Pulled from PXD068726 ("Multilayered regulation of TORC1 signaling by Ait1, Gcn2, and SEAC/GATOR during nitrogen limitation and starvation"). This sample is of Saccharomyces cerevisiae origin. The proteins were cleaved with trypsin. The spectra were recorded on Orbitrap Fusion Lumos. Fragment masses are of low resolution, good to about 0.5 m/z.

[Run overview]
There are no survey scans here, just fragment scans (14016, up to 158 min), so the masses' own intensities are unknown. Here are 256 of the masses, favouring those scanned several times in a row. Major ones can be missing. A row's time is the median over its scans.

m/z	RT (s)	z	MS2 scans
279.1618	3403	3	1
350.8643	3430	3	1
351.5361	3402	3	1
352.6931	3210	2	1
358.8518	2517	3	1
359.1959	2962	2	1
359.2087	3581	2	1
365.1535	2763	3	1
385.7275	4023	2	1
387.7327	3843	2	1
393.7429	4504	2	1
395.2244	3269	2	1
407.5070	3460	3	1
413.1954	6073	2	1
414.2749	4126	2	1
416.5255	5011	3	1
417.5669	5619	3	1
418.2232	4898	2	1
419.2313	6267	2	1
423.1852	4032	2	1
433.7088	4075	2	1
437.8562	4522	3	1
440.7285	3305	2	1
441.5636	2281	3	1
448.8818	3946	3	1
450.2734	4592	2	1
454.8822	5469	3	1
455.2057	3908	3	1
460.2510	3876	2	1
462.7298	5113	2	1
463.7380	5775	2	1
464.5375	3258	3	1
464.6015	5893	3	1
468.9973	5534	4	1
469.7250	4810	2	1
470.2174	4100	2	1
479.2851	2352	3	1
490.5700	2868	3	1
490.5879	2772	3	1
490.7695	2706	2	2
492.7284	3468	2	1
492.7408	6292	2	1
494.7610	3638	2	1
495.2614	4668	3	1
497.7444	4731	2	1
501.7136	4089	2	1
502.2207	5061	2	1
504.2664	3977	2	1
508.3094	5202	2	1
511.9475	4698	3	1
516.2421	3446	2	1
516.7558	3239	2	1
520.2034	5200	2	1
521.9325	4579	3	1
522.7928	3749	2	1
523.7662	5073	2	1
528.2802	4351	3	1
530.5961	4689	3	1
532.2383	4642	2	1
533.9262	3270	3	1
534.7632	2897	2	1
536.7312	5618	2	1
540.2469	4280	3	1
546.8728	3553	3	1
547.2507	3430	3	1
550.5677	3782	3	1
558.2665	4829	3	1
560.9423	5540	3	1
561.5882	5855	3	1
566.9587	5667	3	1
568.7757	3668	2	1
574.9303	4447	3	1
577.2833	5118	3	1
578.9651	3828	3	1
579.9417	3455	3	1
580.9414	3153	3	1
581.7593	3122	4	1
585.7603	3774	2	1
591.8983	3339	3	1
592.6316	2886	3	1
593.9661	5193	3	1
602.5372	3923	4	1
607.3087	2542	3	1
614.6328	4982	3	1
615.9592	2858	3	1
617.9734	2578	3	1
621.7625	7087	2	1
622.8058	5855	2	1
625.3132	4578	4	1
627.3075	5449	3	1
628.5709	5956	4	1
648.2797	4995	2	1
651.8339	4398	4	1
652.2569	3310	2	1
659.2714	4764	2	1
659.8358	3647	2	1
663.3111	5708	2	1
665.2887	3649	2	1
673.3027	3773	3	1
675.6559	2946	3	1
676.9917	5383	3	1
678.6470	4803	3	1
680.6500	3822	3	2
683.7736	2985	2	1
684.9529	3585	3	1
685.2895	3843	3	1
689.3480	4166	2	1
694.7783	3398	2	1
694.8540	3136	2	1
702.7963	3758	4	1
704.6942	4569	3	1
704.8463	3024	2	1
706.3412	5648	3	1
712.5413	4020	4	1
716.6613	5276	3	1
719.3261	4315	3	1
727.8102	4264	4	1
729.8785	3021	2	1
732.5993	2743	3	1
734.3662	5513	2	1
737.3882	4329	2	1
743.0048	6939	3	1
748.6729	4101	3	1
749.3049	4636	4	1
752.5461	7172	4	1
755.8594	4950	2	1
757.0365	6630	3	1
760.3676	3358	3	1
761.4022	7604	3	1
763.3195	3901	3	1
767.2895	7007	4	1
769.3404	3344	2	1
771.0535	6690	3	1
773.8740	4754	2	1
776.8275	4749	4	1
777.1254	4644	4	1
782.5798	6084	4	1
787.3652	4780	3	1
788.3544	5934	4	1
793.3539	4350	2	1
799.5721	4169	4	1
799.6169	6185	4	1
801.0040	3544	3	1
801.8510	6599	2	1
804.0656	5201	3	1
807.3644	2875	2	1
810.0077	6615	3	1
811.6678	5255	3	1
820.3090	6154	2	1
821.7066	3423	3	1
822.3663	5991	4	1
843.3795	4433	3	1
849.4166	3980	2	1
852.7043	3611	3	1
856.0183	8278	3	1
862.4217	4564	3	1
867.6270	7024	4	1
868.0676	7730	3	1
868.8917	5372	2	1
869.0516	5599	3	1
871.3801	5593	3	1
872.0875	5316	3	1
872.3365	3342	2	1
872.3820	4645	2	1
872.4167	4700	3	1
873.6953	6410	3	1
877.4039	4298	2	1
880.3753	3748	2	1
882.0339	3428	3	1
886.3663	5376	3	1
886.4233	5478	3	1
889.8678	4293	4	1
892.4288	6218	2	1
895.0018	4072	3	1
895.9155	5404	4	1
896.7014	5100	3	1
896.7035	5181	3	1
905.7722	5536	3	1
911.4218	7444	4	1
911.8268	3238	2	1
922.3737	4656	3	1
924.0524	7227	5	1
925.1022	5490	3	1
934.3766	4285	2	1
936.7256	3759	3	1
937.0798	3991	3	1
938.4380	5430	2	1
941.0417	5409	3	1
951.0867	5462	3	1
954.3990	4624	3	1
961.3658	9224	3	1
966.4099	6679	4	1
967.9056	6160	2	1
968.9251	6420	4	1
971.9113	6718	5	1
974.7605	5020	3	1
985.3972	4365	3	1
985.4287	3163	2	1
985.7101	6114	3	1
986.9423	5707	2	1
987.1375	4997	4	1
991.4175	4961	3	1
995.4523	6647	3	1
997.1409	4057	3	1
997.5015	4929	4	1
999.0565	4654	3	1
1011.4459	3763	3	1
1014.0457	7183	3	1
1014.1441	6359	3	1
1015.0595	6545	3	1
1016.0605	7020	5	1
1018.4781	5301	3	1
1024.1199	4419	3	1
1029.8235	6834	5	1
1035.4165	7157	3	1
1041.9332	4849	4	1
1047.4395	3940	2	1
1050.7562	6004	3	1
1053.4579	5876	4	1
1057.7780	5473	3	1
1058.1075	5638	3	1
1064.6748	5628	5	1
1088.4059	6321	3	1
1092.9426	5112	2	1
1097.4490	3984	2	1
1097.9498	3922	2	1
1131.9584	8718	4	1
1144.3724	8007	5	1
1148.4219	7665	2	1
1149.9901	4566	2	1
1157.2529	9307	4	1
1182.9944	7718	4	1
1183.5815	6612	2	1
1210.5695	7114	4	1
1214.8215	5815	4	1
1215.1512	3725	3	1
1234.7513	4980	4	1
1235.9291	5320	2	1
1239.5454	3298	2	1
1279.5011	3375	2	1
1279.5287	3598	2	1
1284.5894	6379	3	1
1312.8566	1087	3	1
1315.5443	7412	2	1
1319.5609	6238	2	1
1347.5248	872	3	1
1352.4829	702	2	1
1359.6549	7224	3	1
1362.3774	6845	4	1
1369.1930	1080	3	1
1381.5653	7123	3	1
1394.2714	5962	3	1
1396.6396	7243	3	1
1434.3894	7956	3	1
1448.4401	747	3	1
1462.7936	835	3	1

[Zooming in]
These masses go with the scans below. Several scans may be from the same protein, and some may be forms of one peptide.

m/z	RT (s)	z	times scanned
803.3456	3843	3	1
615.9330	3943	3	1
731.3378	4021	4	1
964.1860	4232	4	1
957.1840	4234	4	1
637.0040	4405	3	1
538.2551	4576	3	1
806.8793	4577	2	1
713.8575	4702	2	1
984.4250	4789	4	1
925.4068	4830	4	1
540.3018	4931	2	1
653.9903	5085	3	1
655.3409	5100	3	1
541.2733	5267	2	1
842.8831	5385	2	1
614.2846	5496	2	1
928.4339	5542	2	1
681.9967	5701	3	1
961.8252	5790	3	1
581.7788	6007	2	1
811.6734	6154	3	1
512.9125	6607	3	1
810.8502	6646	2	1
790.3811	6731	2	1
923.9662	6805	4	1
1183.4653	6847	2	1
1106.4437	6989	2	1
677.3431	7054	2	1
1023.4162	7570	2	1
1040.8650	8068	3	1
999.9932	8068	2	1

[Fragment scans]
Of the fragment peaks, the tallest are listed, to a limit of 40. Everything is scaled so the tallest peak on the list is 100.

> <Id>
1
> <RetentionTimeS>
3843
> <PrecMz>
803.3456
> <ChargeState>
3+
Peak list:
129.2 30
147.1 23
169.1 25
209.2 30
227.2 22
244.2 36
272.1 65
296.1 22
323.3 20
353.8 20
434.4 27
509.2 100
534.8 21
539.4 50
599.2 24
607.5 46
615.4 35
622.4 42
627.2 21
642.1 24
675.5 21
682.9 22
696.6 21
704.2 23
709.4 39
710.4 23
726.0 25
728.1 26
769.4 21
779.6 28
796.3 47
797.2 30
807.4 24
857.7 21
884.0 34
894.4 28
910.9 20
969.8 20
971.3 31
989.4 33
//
Proposed peptide: SDESAHTSSSPEANNSSLPAS(ph)PR (confidence 90%)
Assignments: 272.1 = y(2), 509.2 = y(5)-H3PO4, 534.8 = b(11)-H2O^2, 599.2 = a(6) or b(12)-H2O^2, 622.4 = y(6)-H3PO4, 627.2 = b(6), 709.4 = y(7)-H3PO4, 728.1 = b(7), 807.4 = y(7), 894.4 = y(8), 910.9 = y(18)-H3PO4^2, 971.3 = b(10)-H2O, 989.4 = b(10)

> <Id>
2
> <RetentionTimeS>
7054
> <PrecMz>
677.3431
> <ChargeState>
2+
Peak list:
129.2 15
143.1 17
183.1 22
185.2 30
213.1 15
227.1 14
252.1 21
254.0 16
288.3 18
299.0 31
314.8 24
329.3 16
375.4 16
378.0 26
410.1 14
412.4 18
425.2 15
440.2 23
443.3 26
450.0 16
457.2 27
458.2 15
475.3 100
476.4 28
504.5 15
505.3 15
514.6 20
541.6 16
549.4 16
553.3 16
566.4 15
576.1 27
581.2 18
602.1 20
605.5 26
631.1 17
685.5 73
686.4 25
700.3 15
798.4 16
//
Proposed peptide: STSS(ph)LLPLPGSSK (confidence 50%); or S(ph)TSSLLPLPGSSK (confidence 20%); or ST(ph)SSLLPLPGSSK (confidence 10%); or STS(ph)SLLPLPGSSK (confidence 5%)
Assignments (top candidate): 129.2 = y(1)-H2O, 378.0 = y(4), 425.2 = b(4)-H2O, 443.3 = b(4), 475.3 = y(5), 476.4 = y(5) 13C, 685.5 = y(7), 686.4 = y(7) 13C, 798.4 = y(8)

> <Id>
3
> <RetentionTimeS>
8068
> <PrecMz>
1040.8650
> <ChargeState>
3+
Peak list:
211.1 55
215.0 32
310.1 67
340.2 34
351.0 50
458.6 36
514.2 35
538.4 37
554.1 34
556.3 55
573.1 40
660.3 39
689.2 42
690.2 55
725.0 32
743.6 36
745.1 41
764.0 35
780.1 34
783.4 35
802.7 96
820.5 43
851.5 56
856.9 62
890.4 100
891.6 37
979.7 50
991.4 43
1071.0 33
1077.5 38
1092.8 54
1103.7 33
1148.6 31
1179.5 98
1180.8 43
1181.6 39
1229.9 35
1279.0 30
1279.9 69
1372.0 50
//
Proposed peptide: GGLS(ph)PGKSELAPIEESPIVSTTPLIYNDR (confidence 75%); or GGLSPGKS(ph)ELAPIEESPIVSTTPLIYNDR (confidence 15%)
Assignments (top candidate): 890.4 = y(7), 891.6 = y(7) 13C, 991.4 = y(8), 1077.5 = b(11), 1179.5 = y(10)

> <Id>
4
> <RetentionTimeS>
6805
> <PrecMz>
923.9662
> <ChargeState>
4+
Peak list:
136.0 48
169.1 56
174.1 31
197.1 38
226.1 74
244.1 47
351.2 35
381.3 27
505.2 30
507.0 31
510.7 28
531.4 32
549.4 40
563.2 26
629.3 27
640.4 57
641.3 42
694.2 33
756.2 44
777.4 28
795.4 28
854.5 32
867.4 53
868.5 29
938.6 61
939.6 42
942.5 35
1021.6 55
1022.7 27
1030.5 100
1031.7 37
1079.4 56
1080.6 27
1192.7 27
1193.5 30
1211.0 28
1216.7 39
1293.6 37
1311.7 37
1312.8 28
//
Proposed peptide: NSPAFPTHSASITPQPLAS(ph)PTPVVNYANITSAHPK (confidence 65%); or NSPAFPTHSASITPQPLASPT(ph)PVVNYANITSAHPK (confidence 15%)
Assignments (top candidate): 136.0 = imm(Y), 174.1 = a(2), 244.1 = y(2), 381.3 = y(3), 549.4 = b(11)^2, 640.4 = y(6), 756.2 = y(14)^2, 867.4 = y(8), 868.5 = y(8) 13C, 938.6 = y(9), 1030.5 = y(19)^2 or y(20)-H3PO4^2, 1079.4 = y(20)^2, 1192.7 = b(12)-H2O, 1293.6 = b(13)-H2O or y(25)-H3PO4^2, 1311.7 = b(13), 1312.8 = b(13) 13C

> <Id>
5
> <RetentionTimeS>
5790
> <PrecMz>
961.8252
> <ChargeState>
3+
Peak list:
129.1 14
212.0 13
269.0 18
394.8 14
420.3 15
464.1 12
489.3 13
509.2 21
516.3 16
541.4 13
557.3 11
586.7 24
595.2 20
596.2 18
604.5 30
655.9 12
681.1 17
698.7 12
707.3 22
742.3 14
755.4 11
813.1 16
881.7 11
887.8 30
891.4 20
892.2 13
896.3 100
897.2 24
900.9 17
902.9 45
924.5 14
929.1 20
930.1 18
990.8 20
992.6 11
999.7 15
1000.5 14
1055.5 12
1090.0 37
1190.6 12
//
Proposed peptide: unknown

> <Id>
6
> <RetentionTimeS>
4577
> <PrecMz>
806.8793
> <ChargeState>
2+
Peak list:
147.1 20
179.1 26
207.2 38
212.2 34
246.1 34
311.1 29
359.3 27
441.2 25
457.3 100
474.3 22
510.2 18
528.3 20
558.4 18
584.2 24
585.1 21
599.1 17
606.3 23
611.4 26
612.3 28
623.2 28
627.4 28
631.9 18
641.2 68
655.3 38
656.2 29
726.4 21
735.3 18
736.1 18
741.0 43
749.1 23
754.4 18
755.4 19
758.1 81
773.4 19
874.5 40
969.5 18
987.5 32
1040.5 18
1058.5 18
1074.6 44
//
Proposed peptide: S(ph)FSHSITTNTPNVK (confidence 70%); or SFS(ph)HSITTNTPNVK (confidence 25%)
Assignments (top candidate): 147.1 = y(1), 246.1 = y(2), 441.2 = b(4)-H3PO4, 457.3 = y(4), 528.3 = b(9)^2 or b(5)-H3PO4, 558.4 = y(5), 606.3 = y(11)^2, 627.4 = b(11)^2, 641.2 = b(6)-H3PO4, 655.3 = y(6)-NH3, 755.4 = y(7)-H2O, 758.1 = parent-H3PO4^2, 773.4 = y(7), 874.5 = y(8), 969.5 = y(9)-H2O, 987.5 = y(9), 1058.5 = b(10)-H3PO4, 1074.6 = y(10)

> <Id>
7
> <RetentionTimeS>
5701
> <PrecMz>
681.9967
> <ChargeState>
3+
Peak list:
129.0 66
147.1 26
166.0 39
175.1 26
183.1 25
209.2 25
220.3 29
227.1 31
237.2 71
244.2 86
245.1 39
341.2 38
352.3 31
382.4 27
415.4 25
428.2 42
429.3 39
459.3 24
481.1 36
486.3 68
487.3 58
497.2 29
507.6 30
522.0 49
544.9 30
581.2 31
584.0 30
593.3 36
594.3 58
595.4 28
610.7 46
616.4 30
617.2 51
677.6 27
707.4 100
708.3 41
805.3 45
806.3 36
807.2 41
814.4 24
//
Proposed peptide: VHDELPS(ph)PGKVPLS(ph)PSPK (confidence 90%); or VHDELPS(ph)PGKVPLSPS(ph)PK (confidence 10%)
Assignments (top candidate): 147.1 = y(1), 209.2 = a(2), 237.2 = b(2), 244.2 = y(2), 352.3 = b(3), 428.2 = y(4), 481.1 = b(4), 497.2 = y(5)-H3PO4, 522.0 = b(10)-H3PO4^2 or y(14)^3, 594.3 = b(5), 677.6 = y(12)^2, 707.4 = y(7)-H3PO4, 708.3 = y(6), 805.3 = y(7)

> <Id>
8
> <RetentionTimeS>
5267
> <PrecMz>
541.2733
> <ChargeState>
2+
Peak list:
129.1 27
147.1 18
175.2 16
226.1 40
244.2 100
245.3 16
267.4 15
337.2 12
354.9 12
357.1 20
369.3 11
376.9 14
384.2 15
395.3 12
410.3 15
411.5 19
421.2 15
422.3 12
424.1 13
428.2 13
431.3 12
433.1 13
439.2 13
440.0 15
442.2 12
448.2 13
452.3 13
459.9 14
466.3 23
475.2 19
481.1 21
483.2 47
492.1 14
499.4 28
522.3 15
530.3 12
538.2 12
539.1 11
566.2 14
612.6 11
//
Proposed peptide: SST(ph)NLAALPK (confidence 55%); or S(ph)STNLAALPK (confidence 20%); or SS(ph)TNLAALPK (confidence 20%)
Assignments (top candidate): 129.1 = y(1)-H2O, 147.1 = y(1) or a(2), 175.2 = b(2), 226.1 = y(2)-H2O, 244.2 = y(2), 410.3 = y(4)-H2O, 428.2 = y(4), 442.2 = a(4), 499.4 = y(5), 566.2 = b(5)-NH3

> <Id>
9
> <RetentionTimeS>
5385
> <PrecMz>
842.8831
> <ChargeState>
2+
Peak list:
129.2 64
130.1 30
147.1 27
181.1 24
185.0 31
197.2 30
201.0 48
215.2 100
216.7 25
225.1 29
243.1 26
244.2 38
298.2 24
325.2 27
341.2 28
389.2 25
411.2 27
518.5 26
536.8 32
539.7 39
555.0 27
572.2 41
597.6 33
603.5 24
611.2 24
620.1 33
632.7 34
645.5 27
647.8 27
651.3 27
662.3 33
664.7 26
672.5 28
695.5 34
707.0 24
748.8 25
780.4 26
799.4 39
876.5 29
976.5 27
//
Proposed peptide: EILDTTDNINS(ph)AGNK (confidence 85%)
Assignments: 129.2 = y(1)-H2O, 147.1 = y(1), 215.2 = a(2), 225.1 = b(2)-H2O, 243.1 = b(2), 389.2 = y(4), 572.2 = b(5) or y(6)-H3PO4, 799.4 = y(8)-H3PO4

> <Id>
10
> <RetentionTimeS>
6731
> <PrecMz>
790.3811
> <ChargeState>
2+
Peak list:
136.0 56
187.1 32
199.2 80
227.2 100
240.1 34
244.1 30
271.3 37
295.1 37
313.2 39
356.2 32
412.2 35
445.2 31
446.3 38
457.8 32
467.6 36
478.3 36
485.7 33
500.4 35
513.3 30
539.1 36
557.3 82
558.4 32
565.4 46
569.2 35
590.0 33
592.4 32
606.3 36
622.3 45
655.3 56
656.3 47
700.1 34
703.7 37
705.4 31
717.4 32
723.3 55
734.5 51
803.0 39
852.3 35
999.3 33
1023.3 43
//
Proposed peptide: LLENSGPDVPFS(ph)PK (confidence 99%)
Assignments: 199.2 = a(2), 227.2 = b(2), 244.1 = y(2), 313.2 = y(3)-H3PO4, 356.2 = b(3), 557.3 = b(5) or y(5)-H3PO4, 655.3 = y(5), 1023.3 = y(9)

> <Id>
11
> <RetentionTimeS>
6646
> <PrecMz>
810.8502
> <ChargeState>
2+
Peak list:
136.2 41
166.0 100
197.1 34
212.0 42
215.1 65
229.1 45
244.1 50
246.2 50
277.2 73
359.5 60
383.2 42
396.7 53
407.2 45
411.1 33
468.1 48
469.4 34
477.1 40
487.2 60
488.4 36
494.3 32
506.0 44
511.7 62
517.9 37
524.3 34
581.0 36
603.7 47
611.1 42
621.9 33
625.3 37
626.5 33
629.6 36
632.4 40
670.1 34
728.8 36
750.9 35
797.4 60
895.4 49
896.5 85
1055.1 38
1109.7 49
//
Proposed peptide: NNS(ph)GSSVS(ph)LQQLAR (confidence 70%); or NNSGS(ph)SVS(ph)LQQLAR (confidence 15%); or NNSGSS(ph)VS(ph)LQQLAR (confidence 10%)
Assignments (top candidate): 229.1 = b(2), 246.2 = y(2), 487.2 = y(4), 797.4 = y(7)-H3PO4, 895.4 = y(7), 896.5 = y(8)-H3PO4

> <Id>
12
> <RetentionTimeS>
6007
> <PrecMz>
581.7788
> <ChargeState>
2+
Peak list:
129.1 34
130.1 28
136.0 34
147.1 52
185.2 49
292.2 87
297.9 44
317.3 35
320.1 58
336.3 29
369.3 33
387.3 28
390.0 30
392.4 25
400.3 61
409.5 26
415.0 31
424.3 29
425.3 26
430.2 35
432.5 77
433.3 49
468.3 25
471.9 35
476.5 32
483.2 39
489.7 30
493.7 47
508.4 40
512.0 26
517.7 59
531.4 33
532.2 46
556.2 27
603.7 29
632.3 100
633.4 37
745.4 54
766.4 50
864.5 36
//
Proposed peptide: S(ph)SYITVDGIK (confidence 55%); or SS(ph)YITVDGIK (confidence 45%)
Assignments (top candidate): 129.1 = y(1)-H2O, 136.0 = imm(Y), 147.1 = y(1), 317.3 = y(3), 320.1 = b(3)-H3PO4, 432.5 = y(4), 433.3 = b(4)-H3PO4, 531.4 = y(5), 632.3 = y(6) or b(5), 745.4 = y(7)

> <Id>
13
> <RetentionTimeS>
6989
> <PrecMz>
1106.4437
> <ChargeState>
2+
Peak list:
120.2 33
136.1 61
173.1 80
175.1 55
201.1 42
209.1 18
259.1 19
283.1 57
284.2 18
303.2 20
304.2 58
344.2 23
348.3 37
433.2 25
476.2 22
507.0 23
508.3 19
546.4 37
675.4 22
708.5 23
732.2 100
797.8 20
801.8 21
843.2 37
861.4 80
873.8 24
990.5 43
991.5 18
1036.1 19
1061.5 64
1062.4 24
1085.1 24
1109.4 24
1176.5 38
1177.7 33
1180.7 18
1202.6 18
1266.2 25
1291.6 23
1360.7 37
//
Proposed peptide: SLFYENS(ph)DDAEEGEIEER (confidence 85%); or SLFY(ph)ENSDDAEEGEIEER (confidence 15%)
Assignments (top candidate): 120.2 = imm(F), 136.1 = imm(Y), 173.1 = a(2), 175.1 = y(1), 201.1 = b(2), 304.2 = y(2), 348.3 = b(3), 433.2 = y(3), 546.4 = y(4), 675.4 = y(5), 732.2 = y(6), 861.4 = y(7), 990.5 = y(8), 991.5 = y(8) 13C, 1061.5 = y(9), 1062.4 = y(9) 13C, 1176.5 = y(10), 1177.7 = y(10) 13C, 1291.6 = y(11)

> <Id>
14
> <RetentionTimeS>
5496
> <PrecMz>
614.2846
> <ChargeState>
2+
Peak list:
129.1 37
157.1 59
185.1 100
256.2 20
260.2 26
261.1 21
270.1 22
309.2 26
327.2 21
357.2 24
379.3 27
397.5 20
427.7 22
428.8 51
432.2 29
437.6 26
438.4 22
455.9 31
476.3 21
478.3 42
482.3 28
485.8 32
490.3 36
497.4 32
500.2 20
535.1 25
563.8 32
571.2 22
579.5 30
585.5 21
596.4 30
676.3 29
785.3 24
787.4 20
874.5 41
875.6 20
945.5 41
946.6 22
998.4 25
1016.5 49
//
Proposed peptide: IAASLS(ph)DDDLK (confidence 90%); or IAAS(ph)LSDDDLK (confidence 10%)
Assignments (top candidate): 129.1 = y(1)-H2O, 157.1 = a(2), 185.1 = b(2), 256.2 = b(3), 260.2 = y(2), 357.2 = y(3)-H2O, 490.3 = y(4), 787.4 = y(7)-H3PO4, 874.5 = y(8)-H3PO4, 875.6 = y(8)-H3PO4 13C, 945.5 = y(9)-H3PO4, 946.6 = y(9)-H3PO4 13C, 1016.5 = y(10)-H3PO4

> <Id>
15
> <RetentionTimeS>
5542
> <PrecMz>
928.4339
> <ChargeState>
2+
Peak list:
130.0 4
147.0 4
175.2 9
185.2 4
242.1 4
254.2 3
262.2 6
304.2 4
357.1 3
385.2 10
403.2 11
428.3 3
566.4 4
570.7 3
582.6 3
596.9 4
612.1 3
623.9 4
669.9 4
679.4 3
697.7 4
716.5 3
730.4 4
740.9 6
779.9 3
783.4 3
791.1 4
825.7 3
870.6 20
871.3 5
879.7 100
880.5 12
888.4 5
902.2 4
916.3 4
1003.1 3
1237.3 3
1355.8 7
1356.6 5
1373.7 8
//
Proposed peptide: RIDSEEIS(ph)LSQDVER (confidence 55%); or RIDSEEISLS(ph)QDVER (confidence 20%); or RIDS(ph)EEISLSQDVER (confidence 15%)
Assignments (top candidate): 175.2 = y(1), 242.1 = a(2), 304.2 = y(2), 357.1 = a(3), 385.2 = b(3), 403.2 = y(3), 730.4 = b(6), 879.7 = parent-H3PO4^2, 1355.8 = b(12)-H3PO4, 1356.6 = b(12)-H3PO4 13C, 1373.7 = y(12)-H3PO4

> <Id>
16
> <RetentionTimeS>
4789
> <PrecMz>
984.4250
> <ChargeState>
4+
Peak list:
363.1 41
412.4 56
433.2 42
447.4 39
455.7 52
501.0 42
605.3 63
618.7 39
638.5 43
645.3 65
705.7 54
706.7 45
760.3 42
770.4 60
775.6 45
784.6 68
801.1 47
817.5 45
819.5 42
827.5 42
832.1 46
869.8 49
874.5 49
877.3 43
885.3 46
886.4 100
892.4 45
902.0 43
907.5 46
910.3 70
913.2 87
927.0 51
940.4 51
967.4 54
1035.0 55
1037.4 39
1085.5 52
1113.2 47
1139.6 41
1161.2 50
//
Proposed peptide: RAEGSHANSPDSSNSNGTT(ph)PISTKDSSS(ph)QLDNELNR selected as M+1 (confidence 10%); or RAEGSHANSPDSSNSNGTT(ph)PISTKDSS(ph)SQLDNELNR selected as M+1 (confidence 10%); or RAEGSHANSPDSSNSN(deam)GTTPISTKDS(ph)S(ph)SQLDNELNR (confidence 10%); or RAEGSHANSPDSSNSNGTT(ph)PIS(ph)TKDSSSQLDNELNR selected as M+1 (confidence 10%)
Assignments (top candidate): 412.4 = b(8)^2, 455.7 = b(9)^2, 605.3 = b(12)^2, 638.5 = b(6), 645.3 = y(5), 760.3 = y(6), 885.3 = b(18)^2, 910.3 = b(9), 927.0 = b(19)-H3PO4^2

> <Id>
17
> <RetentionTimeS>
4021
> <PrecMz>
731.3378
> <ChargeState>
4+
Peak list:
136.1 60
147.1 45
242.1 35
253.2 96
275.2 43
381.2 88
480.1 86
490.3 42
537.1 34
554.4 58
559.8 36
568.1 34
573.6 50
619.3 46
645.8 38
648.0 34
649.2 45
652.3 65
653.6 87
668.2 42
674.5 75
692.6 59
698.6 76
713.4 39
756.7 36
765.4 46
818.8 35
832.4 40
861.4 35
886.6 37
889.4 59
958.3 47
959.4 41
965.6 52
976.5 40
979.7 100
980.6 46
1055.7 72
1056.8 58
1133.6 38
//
Proposed peptide: DHQVGDLESQQRS(ph)PNSSSGGTTNIAQK selected as M+1 (confidence 55%); or DHQVGDLES(ph)QQRSPNSSSGGTTNIAQK selected as M+1 (confidence 25%); or DHQVGDLESQQRSPNS(ph)SSGGTTNIAQK selected as M+1 (confidence 5%); or DHQVGDLESQQRSPNSS(ph)SGGTTNIAQK selected as M+1 (confidence 5%)
Assignments (top candidate): 147.1 = y(1), 253.2 = b(2), 275.2 = y(2), 381.2 = b(3), 619.3 = b(11)^2, 648.0 = y(18)^3, 652.3 = b(6), 674.5 = y(6), 765.4 = b(7), 832.4 = y(8), 886.6 = b(15)^2, 889.4 = y(9), 976.5 = y(10)

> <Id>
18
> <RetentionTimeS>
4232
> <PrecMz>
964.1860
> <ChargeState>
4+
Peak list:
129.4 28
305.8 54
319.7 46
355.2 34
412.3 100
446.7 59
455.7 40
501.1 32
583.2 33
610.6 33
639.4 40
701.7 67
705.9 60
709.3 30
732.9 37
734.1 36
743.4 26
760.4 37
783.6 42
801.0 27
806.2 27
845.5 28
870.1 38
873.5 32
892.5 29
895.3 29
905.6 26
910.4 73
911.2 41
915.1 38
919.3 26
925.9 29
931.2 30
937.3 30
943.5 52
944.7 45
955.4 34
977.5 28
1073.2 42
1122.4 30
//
Proposed peptide: RAEGSHANSPDSSNSNGTT(ph)PISTKDSSSQLDNELNR (confidence 20%); or RAEGSHANSPDSSNSNGTTPISTKDSSS(ph)QLDNELNR (confidence 15%); or RAEGSHANSPDSSNSNGTTPISTKDSS(ph)SQLDNELNR (confidence 15%); or RAEGSHANSPDSSNSNGTTPIS(ph)TKDSSSQLDNELNR (confidence 10%)
Assignments (top candidate): 319.7 = b(6)^2, 355.2 = b(7)^2, 412.3 = b(8)^2, 455.7 = b(9)^2, 501.1 = b(5), 705.9 = b(14)^2, 709.3 = b(7), 743.4 = y(6)-NH3, 760.4 = y(6), 806.2 = b(16)^2 or b(8)-NH3, 873.5 = y(7), 892.5 = b(9)-H2O, 905.6 = y(25)-H2O^3, 910.4 = b(9), 911.2 = b(9) 13C, 919.3 = b(28)-H3PO4^3, 1073.2 = y(30)^3 or y(20)-H3PO4^2, 1122.4 = b(11) or y(20)^2

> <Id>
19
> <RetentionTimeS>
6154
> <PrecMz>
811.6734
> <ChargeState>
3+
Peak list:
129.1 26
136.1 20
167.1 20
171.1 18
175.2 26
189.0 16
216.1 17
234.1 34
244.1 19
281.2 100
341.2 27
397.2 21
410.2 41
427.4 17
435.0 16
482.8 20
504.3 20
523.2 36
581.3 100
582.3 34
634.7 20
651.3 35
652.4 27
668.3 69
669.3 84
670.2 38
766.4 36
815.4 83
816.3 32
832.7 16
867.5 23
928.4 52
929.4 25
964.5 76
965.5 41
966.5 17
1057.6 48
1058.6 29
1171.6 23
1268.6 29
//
Proposed peptide: GS(ph)DKDNNSVEDNNPTDFLTDR (confidence 45%); or GSDKDNNS(ph)VEDNNPTDFLTDR (confidence 40%)
Assignments (top candidate): 175.2 = y(1), 482.8 = y(8)^2, 504.3 = y(4), 651.3 = y(5), 669.3 = b(12)-H2O^2 or a(6), 766.4 = y(6), 867.5 = y(7), 964.5 = y(8)

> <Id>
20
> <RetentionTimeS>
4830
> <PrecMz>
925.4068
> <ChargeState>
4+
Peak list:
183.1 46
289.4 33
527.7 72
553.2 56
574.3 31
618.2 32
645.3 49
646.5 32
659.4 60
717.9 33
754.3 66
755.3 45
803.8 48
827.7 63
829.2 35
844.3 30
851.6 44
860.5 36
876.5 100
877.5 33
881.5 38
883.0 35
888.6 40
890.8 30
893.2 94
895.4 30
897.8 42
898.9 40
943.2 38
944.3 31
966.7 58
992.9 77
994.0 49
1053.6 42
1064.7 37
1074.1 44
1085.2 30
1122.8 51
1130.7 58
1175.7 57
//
Proposed peptide: unidentified

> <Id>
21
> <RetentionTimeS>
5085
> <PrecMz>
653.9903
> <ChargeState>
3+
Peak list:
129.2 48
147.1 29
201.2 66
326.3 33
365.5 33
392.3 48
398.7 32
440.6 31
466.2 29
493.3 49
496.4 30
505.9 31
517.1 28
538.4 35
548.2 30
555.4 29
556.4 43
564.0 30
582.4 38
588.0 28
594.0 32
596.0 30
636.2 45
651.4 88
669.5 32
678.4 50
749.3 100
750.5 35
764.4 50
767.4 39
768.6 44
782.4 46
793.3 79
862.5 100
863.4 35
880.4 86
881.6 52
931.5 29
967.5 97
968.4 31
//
Proposed peptide: RALS(ph)TASLISSN(deam)GQTSASK (confidence 90%)
Assignments: 129.2 = a(1) or y(1)-H2O, 147.1 = y(1), 392.3 = y(4), 440.6 = y(9)^2 or b(8)^2, 493.3 = y(5), 678.4 = y(7), 767.4 = b(7), 793.3 = y(8), 862.5 = b(8)-H2O, 863.4 = b(8)-H2O 13C, 880.4 = y(9) or b(8), 967.5 = y(10), 968.4 = y(10) 13C

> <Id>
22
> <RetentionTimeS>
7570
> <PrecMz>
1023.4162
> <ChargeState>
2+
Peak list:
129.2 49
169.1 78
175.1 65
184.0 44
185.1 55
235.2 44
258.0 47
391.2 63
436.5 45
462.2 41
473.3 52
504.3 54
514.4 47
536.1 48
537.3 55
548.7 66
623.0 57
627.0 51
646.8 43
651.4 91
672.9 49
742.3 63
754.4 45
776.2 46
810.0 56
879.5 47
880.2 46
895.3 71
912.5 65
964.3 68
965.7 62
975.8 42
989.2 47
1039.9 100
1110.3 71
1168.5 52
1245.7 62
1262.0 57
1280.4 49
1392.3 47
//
Proposed peptide: DNNS(ph)VEDNNPTDFLTDR (confidence 90%)
Assignments: 175.1 = y(1), 391.2 = y(3), 504.3 = y(4), 651.4 = y(5), 964.3 = y(8), 1280.4 = b(11)

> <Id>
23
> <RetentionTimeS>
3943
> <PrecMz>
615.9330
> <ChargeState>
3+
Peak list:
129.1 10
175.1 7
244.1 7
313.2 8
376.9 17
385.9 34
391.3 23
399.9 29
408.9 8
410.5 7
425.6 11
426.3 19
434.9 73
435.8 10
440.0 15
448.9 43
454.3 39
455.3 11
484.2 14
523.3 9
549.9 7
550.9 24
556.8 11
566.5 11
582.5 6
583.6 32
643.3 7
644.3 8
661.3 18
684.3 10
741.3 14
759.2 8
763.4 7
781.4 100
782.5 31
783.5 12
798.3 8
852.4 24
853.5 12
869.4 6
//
Proposed peptide: RSS(ph)FNSHAPTEPIS(ph)R (confidence 50%); or RS(ph)SFNSHAPTEPIS(ph)R (confidence 35%); or RSS(ph)FNSHAPT(ph)EPISR (confidence 5%)
Assignments (top candidate): 129.1 = a(1), 175.1 = y(1), 313.2 = b(3)-H3PO4, 391.3 = y(7)-H3PO4^2, 399.9 = b(7)-H3PO4^2, 448.9 = b(7)^2, 454.3 = y(4)-H3PO4, 484.2 = b(8)^2 or b(9)-H3PO4^2, 583.6 = parent-H3PO4^3, 644.3 = a(5), 661.3 = b(6)-H3PO4, 684.3 = y(6)-H3PO4, 741.3 = b(6)-H2O, 759.2 = b(6), 781.4 = y(7)-H3PO4, 798.3 = b(7)-H3PO4, 852.4 = y(8)-H3PO4, 853.5 = y(8)-H3PO4 13C, 869.4 = b(8)-H3PO4

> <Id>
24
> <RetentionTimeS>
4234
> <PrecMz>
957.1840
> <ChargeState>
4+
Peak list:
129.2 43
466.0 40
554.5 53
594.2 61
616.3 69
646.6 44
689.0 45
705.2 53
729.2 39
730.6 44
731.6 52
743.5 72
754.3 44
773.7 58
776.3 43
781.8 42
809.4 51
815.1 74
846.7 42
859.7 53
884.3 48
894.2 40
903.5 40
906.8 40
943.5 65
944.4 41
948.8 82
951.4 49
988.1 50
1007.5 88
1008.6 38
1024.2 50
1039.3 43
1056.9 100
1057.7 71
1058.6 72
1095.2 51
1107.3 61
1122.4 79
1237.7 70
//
Proposed peptide: AEGSHANSPDSSNSNGTTPISTKDSSS(ph)QLDNELNRK (confidence 15%); or AEGSHANSPDSSNSNGTTPISTKDS(ph)SSQLDNELNRK (confidence 15%); or AEGSHANSPDSSNSNGTTPISTKDSS(ph)SQLDNELNRK (confidence 15%); or AEGSHANSPDSSNSNGTTPIS(ph)TKDSSSQLDNELNRK (confidence 10%)
Assignments (top candidate): 129.2 = y(1)-H2O, 754.3 = b(8), 906.8 = b(19)^2, 1056.9 = b(22)^2 or y(18)^2, 1107.3 = y(19)^2

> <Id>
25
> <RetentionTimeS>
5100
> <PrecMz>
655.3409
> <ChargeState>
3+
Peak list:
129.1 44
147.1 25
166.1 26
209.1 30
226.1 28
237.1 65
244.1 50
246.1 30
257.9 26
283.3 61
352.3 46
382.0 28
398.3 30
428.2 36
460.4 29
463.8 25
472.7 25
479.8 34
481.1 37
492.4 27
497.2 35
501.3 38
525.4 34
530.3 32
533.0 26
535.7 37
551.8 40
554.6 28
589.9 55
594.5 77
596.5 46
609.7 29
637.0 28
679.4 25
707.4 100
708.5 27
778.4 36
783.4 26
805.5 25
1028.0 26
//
Relative to scan 7, this peptide measures about 79.97 Da lighter. Recurring here: scan 7's b(2), b(3), b(4), y(1), y(2), y(4) and y(7).
Proposed peptide: VHDELPSPGKVPLS(ph)PSPK (confidence 85%); or VHDELPSPGKVPLSPS(ph)PK (confidence 10%)
Assignments (top candidate): 129.1 = y(1)-H2O, 147.1 = y(1), 166.1 = y(3)^2, 209.1 = a(2), 226.1 = y(2)-H2O, 237.1 = b(2), 244.1 = y(2), 352.3 = b(3), 428.2 = y(4), 481.1 = b(4), 497.2 = y(5)-H3PO4, 637.0 = y(13)-H3PO4^2, 707.4 = y(7)-H3PO4, 778.4 = b(7), 805.5 = y(7)

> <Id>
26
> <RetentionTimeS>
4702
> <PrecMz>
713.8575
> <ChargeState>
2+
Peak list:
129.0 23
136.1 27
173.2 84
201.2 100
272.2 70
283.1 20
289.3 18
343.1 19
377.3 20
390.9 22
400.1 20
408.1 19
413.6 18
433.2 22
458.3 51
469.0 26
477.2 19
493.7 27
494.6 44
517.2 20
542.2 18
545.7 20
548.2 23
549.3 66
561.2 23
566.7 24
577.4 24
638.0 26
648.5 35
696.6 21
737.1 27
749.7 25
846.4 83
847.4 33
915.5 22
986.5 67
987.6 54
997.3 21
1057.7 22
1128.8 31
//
Proposed peptide: SIAAAS(ph)PTVTATTR (confidence 99%)
Assignments: 173.2 = a(2), 201.2 = b(2), 272.2 = b(3), 343.1 = b(4), 377.3 = y(3), 458.3 = y(9)-H3PO4^2, 549.3 = y(5), 648.5 = y(6), 749.7 = y(7), 846.4 = y(8), 847.4 = y(8) 13C, 915.5 = y(9)-H3PO4, 986.5 = y(10)-H3PO4, 1057.7 = y(11)-H3PO4, 1128.8 = y(12)-H3PO4

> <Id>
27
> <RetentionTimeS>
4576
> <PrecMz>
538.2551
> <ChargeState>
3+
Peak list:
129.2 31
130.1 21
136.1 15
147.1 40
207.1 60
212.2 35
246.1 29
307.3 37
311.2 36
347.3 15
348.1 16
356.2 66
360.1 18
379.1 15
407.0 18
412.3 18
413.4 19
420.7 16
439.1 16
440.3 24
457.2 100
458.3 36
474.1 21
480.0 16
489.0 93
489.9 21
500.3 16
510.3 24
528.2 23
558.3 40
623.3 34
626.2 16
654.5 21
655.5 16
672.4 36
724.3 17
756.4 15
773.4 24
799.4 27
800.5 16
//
Proposed peptide: SFS(ph)HSITTNTPNVK (confidence 40%); or SFSHS(ph)ITTNTPNVK (confidence 30%); or S(ph)FSHSITTNTPNVK (confidence 25%)
Assignments (top candidate): 147.1 = y(1), 207.1 = a(2), 246.1 = y(2), 360.1 = y(3), 420.7 = b(7)^2, 457.2 = y(4), 458.3 = y(4) 13C, 528.2 = b(5)-H3PO4 or b(9)^2, 558.3 = y(5), 626.2 = b(5), 672.4 = y(6), 773.4 = y(7)

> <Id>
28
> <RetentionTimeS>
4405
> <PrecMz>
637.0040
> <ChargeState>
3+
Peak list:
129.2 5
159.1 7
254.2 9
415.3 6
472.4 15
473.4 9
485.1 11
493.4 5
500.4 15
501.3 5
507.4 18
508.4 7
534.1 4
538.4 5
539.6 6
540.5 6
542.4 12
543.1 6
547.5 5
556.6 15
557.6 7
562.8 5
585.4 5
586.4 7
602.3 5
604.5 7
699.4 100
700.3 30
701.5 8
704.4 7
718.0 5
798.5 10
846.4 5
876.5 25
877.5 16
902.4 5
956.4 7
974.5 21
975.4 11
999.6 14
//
Proposed peptide: RPVS(ph)IAAAQHVPTAPASR (confidence 99%)
Assignments: 129.2 = a(1), 254.2 = b(2), 507.4 = b(10)-H3PO4^2, 556.6 = b(10)^2, 602.3 = y(6), 699.4 = y(7), 700.3 = y(7) 13C, 704.4 = b(6), 798.5 = y(8), 846.4 = b(8), 876.5 = b(9)-H3PO4 or y(17)^2, 956.4 = b(9)-H2O, 974.5 = b(9), 975.4 = b(9) 13C

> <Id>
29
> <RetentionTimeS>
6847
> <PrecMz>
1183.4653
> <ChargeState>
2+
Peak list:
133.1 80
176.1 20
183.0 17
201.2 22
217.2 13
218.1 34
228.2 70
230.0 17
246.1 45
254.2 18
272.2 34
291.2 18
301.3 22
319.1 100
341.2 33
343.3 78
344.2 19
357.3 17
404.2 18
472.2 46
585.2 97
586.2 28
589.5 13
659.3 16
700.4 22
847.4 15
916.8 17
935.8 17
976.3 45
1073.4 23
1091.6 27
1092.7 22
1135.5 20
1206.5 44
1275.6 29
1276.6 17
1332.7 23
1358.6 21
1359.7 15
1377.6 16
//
Proposed peptide: TGC(cam)IS(ph)EEDTSDDEFDIEAPR (confidence 45%); or TGC(cam)ISEEDTS(ph)DDEFDIEAPR (confidence 45%); or TGC(cam)ISEEDT(ph)SDDEFDIEAPR (confidence 10%)
Assignments (top candidate): 254.2 = y(2)-H2O, 272.2 = y(2), 291.2 = a(3), 301.3 = b(3)-H2O, 319.1 = b(3), 343.3 = y(3), 404.2 = a(4), 472.2 = y(4), 585.2 = y(5), 586.2 = y(5) 13C, 700.4 = y(6), 847.4 = y(7), 976.3 = y(8), 1073.4 = b(9), 1091.6 = y(9), 1092.7 = y(9) 13C, 1206.5 = y(10), 1275.6 = b(11) or y(11)-H2O, 1377.6 = y(12)-NH3

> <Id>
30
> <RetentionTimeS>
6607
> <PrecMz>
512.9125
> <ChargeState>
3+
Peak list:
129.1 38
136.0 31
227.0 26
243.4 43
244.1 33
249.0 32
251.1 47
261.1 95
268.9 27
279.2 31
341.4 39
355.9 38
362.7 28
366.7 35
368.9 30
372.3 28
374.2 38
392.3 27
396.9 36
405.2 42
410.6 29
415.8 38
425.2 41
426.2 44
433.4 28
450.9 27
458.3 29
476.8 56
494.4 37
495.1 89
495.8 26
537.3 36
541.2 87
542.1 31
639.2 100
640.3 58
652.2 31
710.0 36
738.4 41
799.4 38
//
Proposed peptide: S(ph)RTVDVFDYINK (confidence 55%); or SRT(ph)VDVFDYINK (confidence 45%)
Assignments (top candidate): 129.1 = y(1)-H2O, 136.0 = imm(Y), 261.1 = y(2), 374.2 = y(3), 425.2 = b(3), 537.3 = y(4), 639.2 = b(5) or b(10)^2, 652.2 = y(5), 738.4 = b(6), 799.4 = y(6)

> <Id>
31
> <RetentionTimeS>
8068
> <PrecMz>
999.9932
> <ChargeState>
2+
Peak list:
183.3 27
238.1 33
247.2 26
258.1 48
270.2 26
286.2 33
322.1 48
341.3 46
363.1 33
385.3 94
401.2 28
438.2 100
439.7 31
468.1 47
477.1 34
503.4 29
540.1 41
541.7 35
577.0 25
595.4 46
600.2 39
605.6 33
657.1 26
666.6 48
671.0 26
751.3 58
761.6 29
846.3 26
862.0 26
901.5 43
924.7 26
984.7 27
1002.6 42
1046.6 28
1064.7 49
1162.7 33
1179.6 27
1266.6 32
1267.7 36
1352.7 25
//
Proposed peptide: SSFLLSSNPTDSS(ph)PIPLR selected as M+1 (confidence 70%); or SSFLLSSNPTDS(ph)SPIPLR selected as M+1 (confidence 10%)
Assignments (top candidate): 270.2 = y(2)-H2O, 322.1 = b(3), 385.3 = y(3), 595.4 = y(5), 751.3 = y(7)-H3PO4, 1064.7 = y(10)-H3PO4, 1162.7 = y(10), 1352.7 = y(13)-H3PO4

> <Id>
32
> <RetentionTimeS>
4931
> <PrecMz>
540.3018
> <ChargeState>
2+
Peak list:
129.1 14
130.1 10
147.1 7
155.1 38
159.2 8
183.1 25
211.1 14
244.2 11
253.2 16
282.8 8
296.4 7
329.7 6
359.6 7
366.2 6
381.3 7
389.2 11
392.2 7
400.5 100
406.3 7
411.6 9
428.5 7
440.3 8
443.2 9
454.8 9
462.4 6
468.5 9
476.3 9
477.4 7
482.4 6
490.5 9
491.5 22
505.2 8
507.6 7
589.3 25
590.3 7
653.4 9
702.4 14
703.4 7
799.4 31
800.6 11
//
Proposed peptide: S(ph)IPLLSNKK (confidence 99%)
Assignments: 129.1 = y(1)-H2O, 147.1 = y(1), 183.1 = b(2)-H3PO4, 253.2 = a(2), 389.2 = y(3), 400.5 = y(7)^2, 476.3 = y(4), 491.5 = parent-H3PO4^2, 589.3 = y(5), 590.3 = y(5) 13C, 702.4 = y(6), 703.4 = y(6) 13C, 799.4 = y(7), 800.6 = y(7) 13C

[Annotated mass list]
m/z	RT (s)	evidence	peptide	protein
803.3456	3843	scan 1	SDESAHTSSSPEANNSSLPAS(ph)PR	VTC5
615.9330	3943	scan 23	RSS(ph)FNSHAPTEPIS(ph)R (site uncertain)	TOD6
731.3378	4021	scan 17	DHQVGDLESQQRS(ph)PNSSSGGTTNIAQK selected as M+1 (site uncertain)	RGA2
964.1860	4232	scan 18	RAEGSHANSPDSSNSNGTT(ph)PISTKDSSSQLDNELNR (only a guess)	GNP1, if the peptide is right
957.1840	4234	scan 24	AEGSHANSPDSSNSNGTTPISTKDSSS(ph)QLDNELNRK (only a guess)	GNP1, if the peptide is right
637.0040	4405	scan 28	RPVS(ph)IAAAQHVPTAPASR	MYO5
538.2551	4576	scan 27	SFS(ph)HSITTNTPNVK (site uncertain)	TOD6
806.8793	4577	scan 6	S(ph)FSHSITTNTPNVK (site uncertain)	TOD6
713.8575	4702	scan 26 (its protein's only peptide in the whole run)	SIAAAS(ph)PTVTATTR	PHD1 (rests on one peptide)
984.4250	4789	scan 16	RAEGSHANSPDSSNSNGTT(ph)PISTKDSSS(ph)QLDNELNR selected as M+1 (only a guess)	GNP1, if the peptide is right
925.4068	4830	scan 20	unassigned	-
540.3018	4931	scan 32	S(ph)IPLLSNKK	VTC5
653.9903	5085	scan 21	RALS(ph)TASLISSN(deam)GQTSASK	ROD1
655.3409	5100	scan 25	VHDELPSPGKVPLS(ph)PSPK (site uncertain)	RGA2
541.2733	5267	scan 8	SST(ph)NLAALPK (site uncertain)	ROD1
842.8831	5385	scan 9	EILDTTDNINS(ph)AGNK	VTC5
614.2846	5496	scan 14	IAASLS(ph)DDDLK (site uncertain)	KCC4
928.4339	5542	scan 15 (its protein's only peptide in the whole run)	RIDSEEIS(ph)LSQDVER (site uncertain)	RTT107 (rests on one peptide)
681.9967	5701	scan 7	VHDELPS(ph)PGKVPLS(ph)PSPK (site uncertain)	RGA2
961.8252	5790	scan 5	unassigned	-
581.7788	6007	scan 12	S(ph)SYITVDGIK (site uncertain)	GNP1
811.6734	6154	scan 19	GS(ph)DKDNNSVEDNNPTDFLTDR (site uncertain)	YBL086C
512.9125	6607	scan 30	S(ph)RTVDVFDYINK (site uncertain)	SYT1
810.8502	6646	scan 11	NNS(ph)GSSVS(ph)LQQLAR (site uncertain)	ROD1
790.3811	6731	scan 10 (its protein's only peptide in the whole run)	LLENSGPDVPFS(ph)PK	RAX1 (rests on one peptide)
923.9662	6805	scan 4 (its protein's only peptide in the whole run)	NSPAFPTHSASITPQPLAS(ph)PTPVVNYANITSAHPK (uncertain)	RSC1, if the peptide is right (rests on one peptide)
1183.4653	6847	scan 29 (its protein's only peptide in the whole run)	TGC(cam)IS(ph)EEDTSDDEFDIEAPR (site uncertain)	NHX1 (rests on one peptide)
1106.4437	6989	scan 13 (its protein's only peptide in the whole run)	SLFYENS(ph)DDAEEGEIEER (site uncertain)	OKP1 (rests on one peptide)
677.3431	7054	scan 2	STSS(ph)LLPLPGSSK (site uncertain)	ROD1
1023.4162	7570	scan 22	DNNS(ph)VEDNNPTDFLTDR	YBL086C
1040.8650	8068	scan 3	GGLS(ph)PGKSELAPIEESPIVSTTPLIYNDR (site uncertain)	KCC4
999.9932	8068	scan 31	SSFLLSSNPTDSS(ph)PIPLR selected as M+1 (uncertain)	KCC4, if the peptide is right

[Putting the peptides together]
- Scans 1, 9 and 32: 3 peptides of Vacuole transporter chaperone complex subunit 5 (VTC5, P38966). These scans cover residues 218-249 and 306-320 of its 869 residues.
- Scans 2, 8, 11 and 21: 4 peptides of Protein ROD1 (ROD1, Q02805). These scans cover residues 123-132, 135-153, 684-696 and 718-731 of its 837 residues.
- Scans 3 and 14: 2 peptides of Probable serine/threonine-protein kinase KCC4 (KCC4, P25389). These scans cover residues 672-700 and 889-899 of its 1037 residues. Scan 31 may belong here too.
- Scans 6, 23 and 27: 2 peptides of Transcriptional regulatory protein TOD6 (TOD6, P34219). These scans cover residues 224-237 and 316-330 of its 525 residues.
- Scans 7, 17 and 25: 2 peptides of Rho-type GTPase-activating protein 2 (RGA2, Q06407). These scans cover residues 721-747 and 757-774 of its 1009 residues.
- Scans 19 and 22: 2 peptides of Uncharacterized protein YBL086C (YBL086C, P38177). These scans cover residues 432-452 of its 466 residues.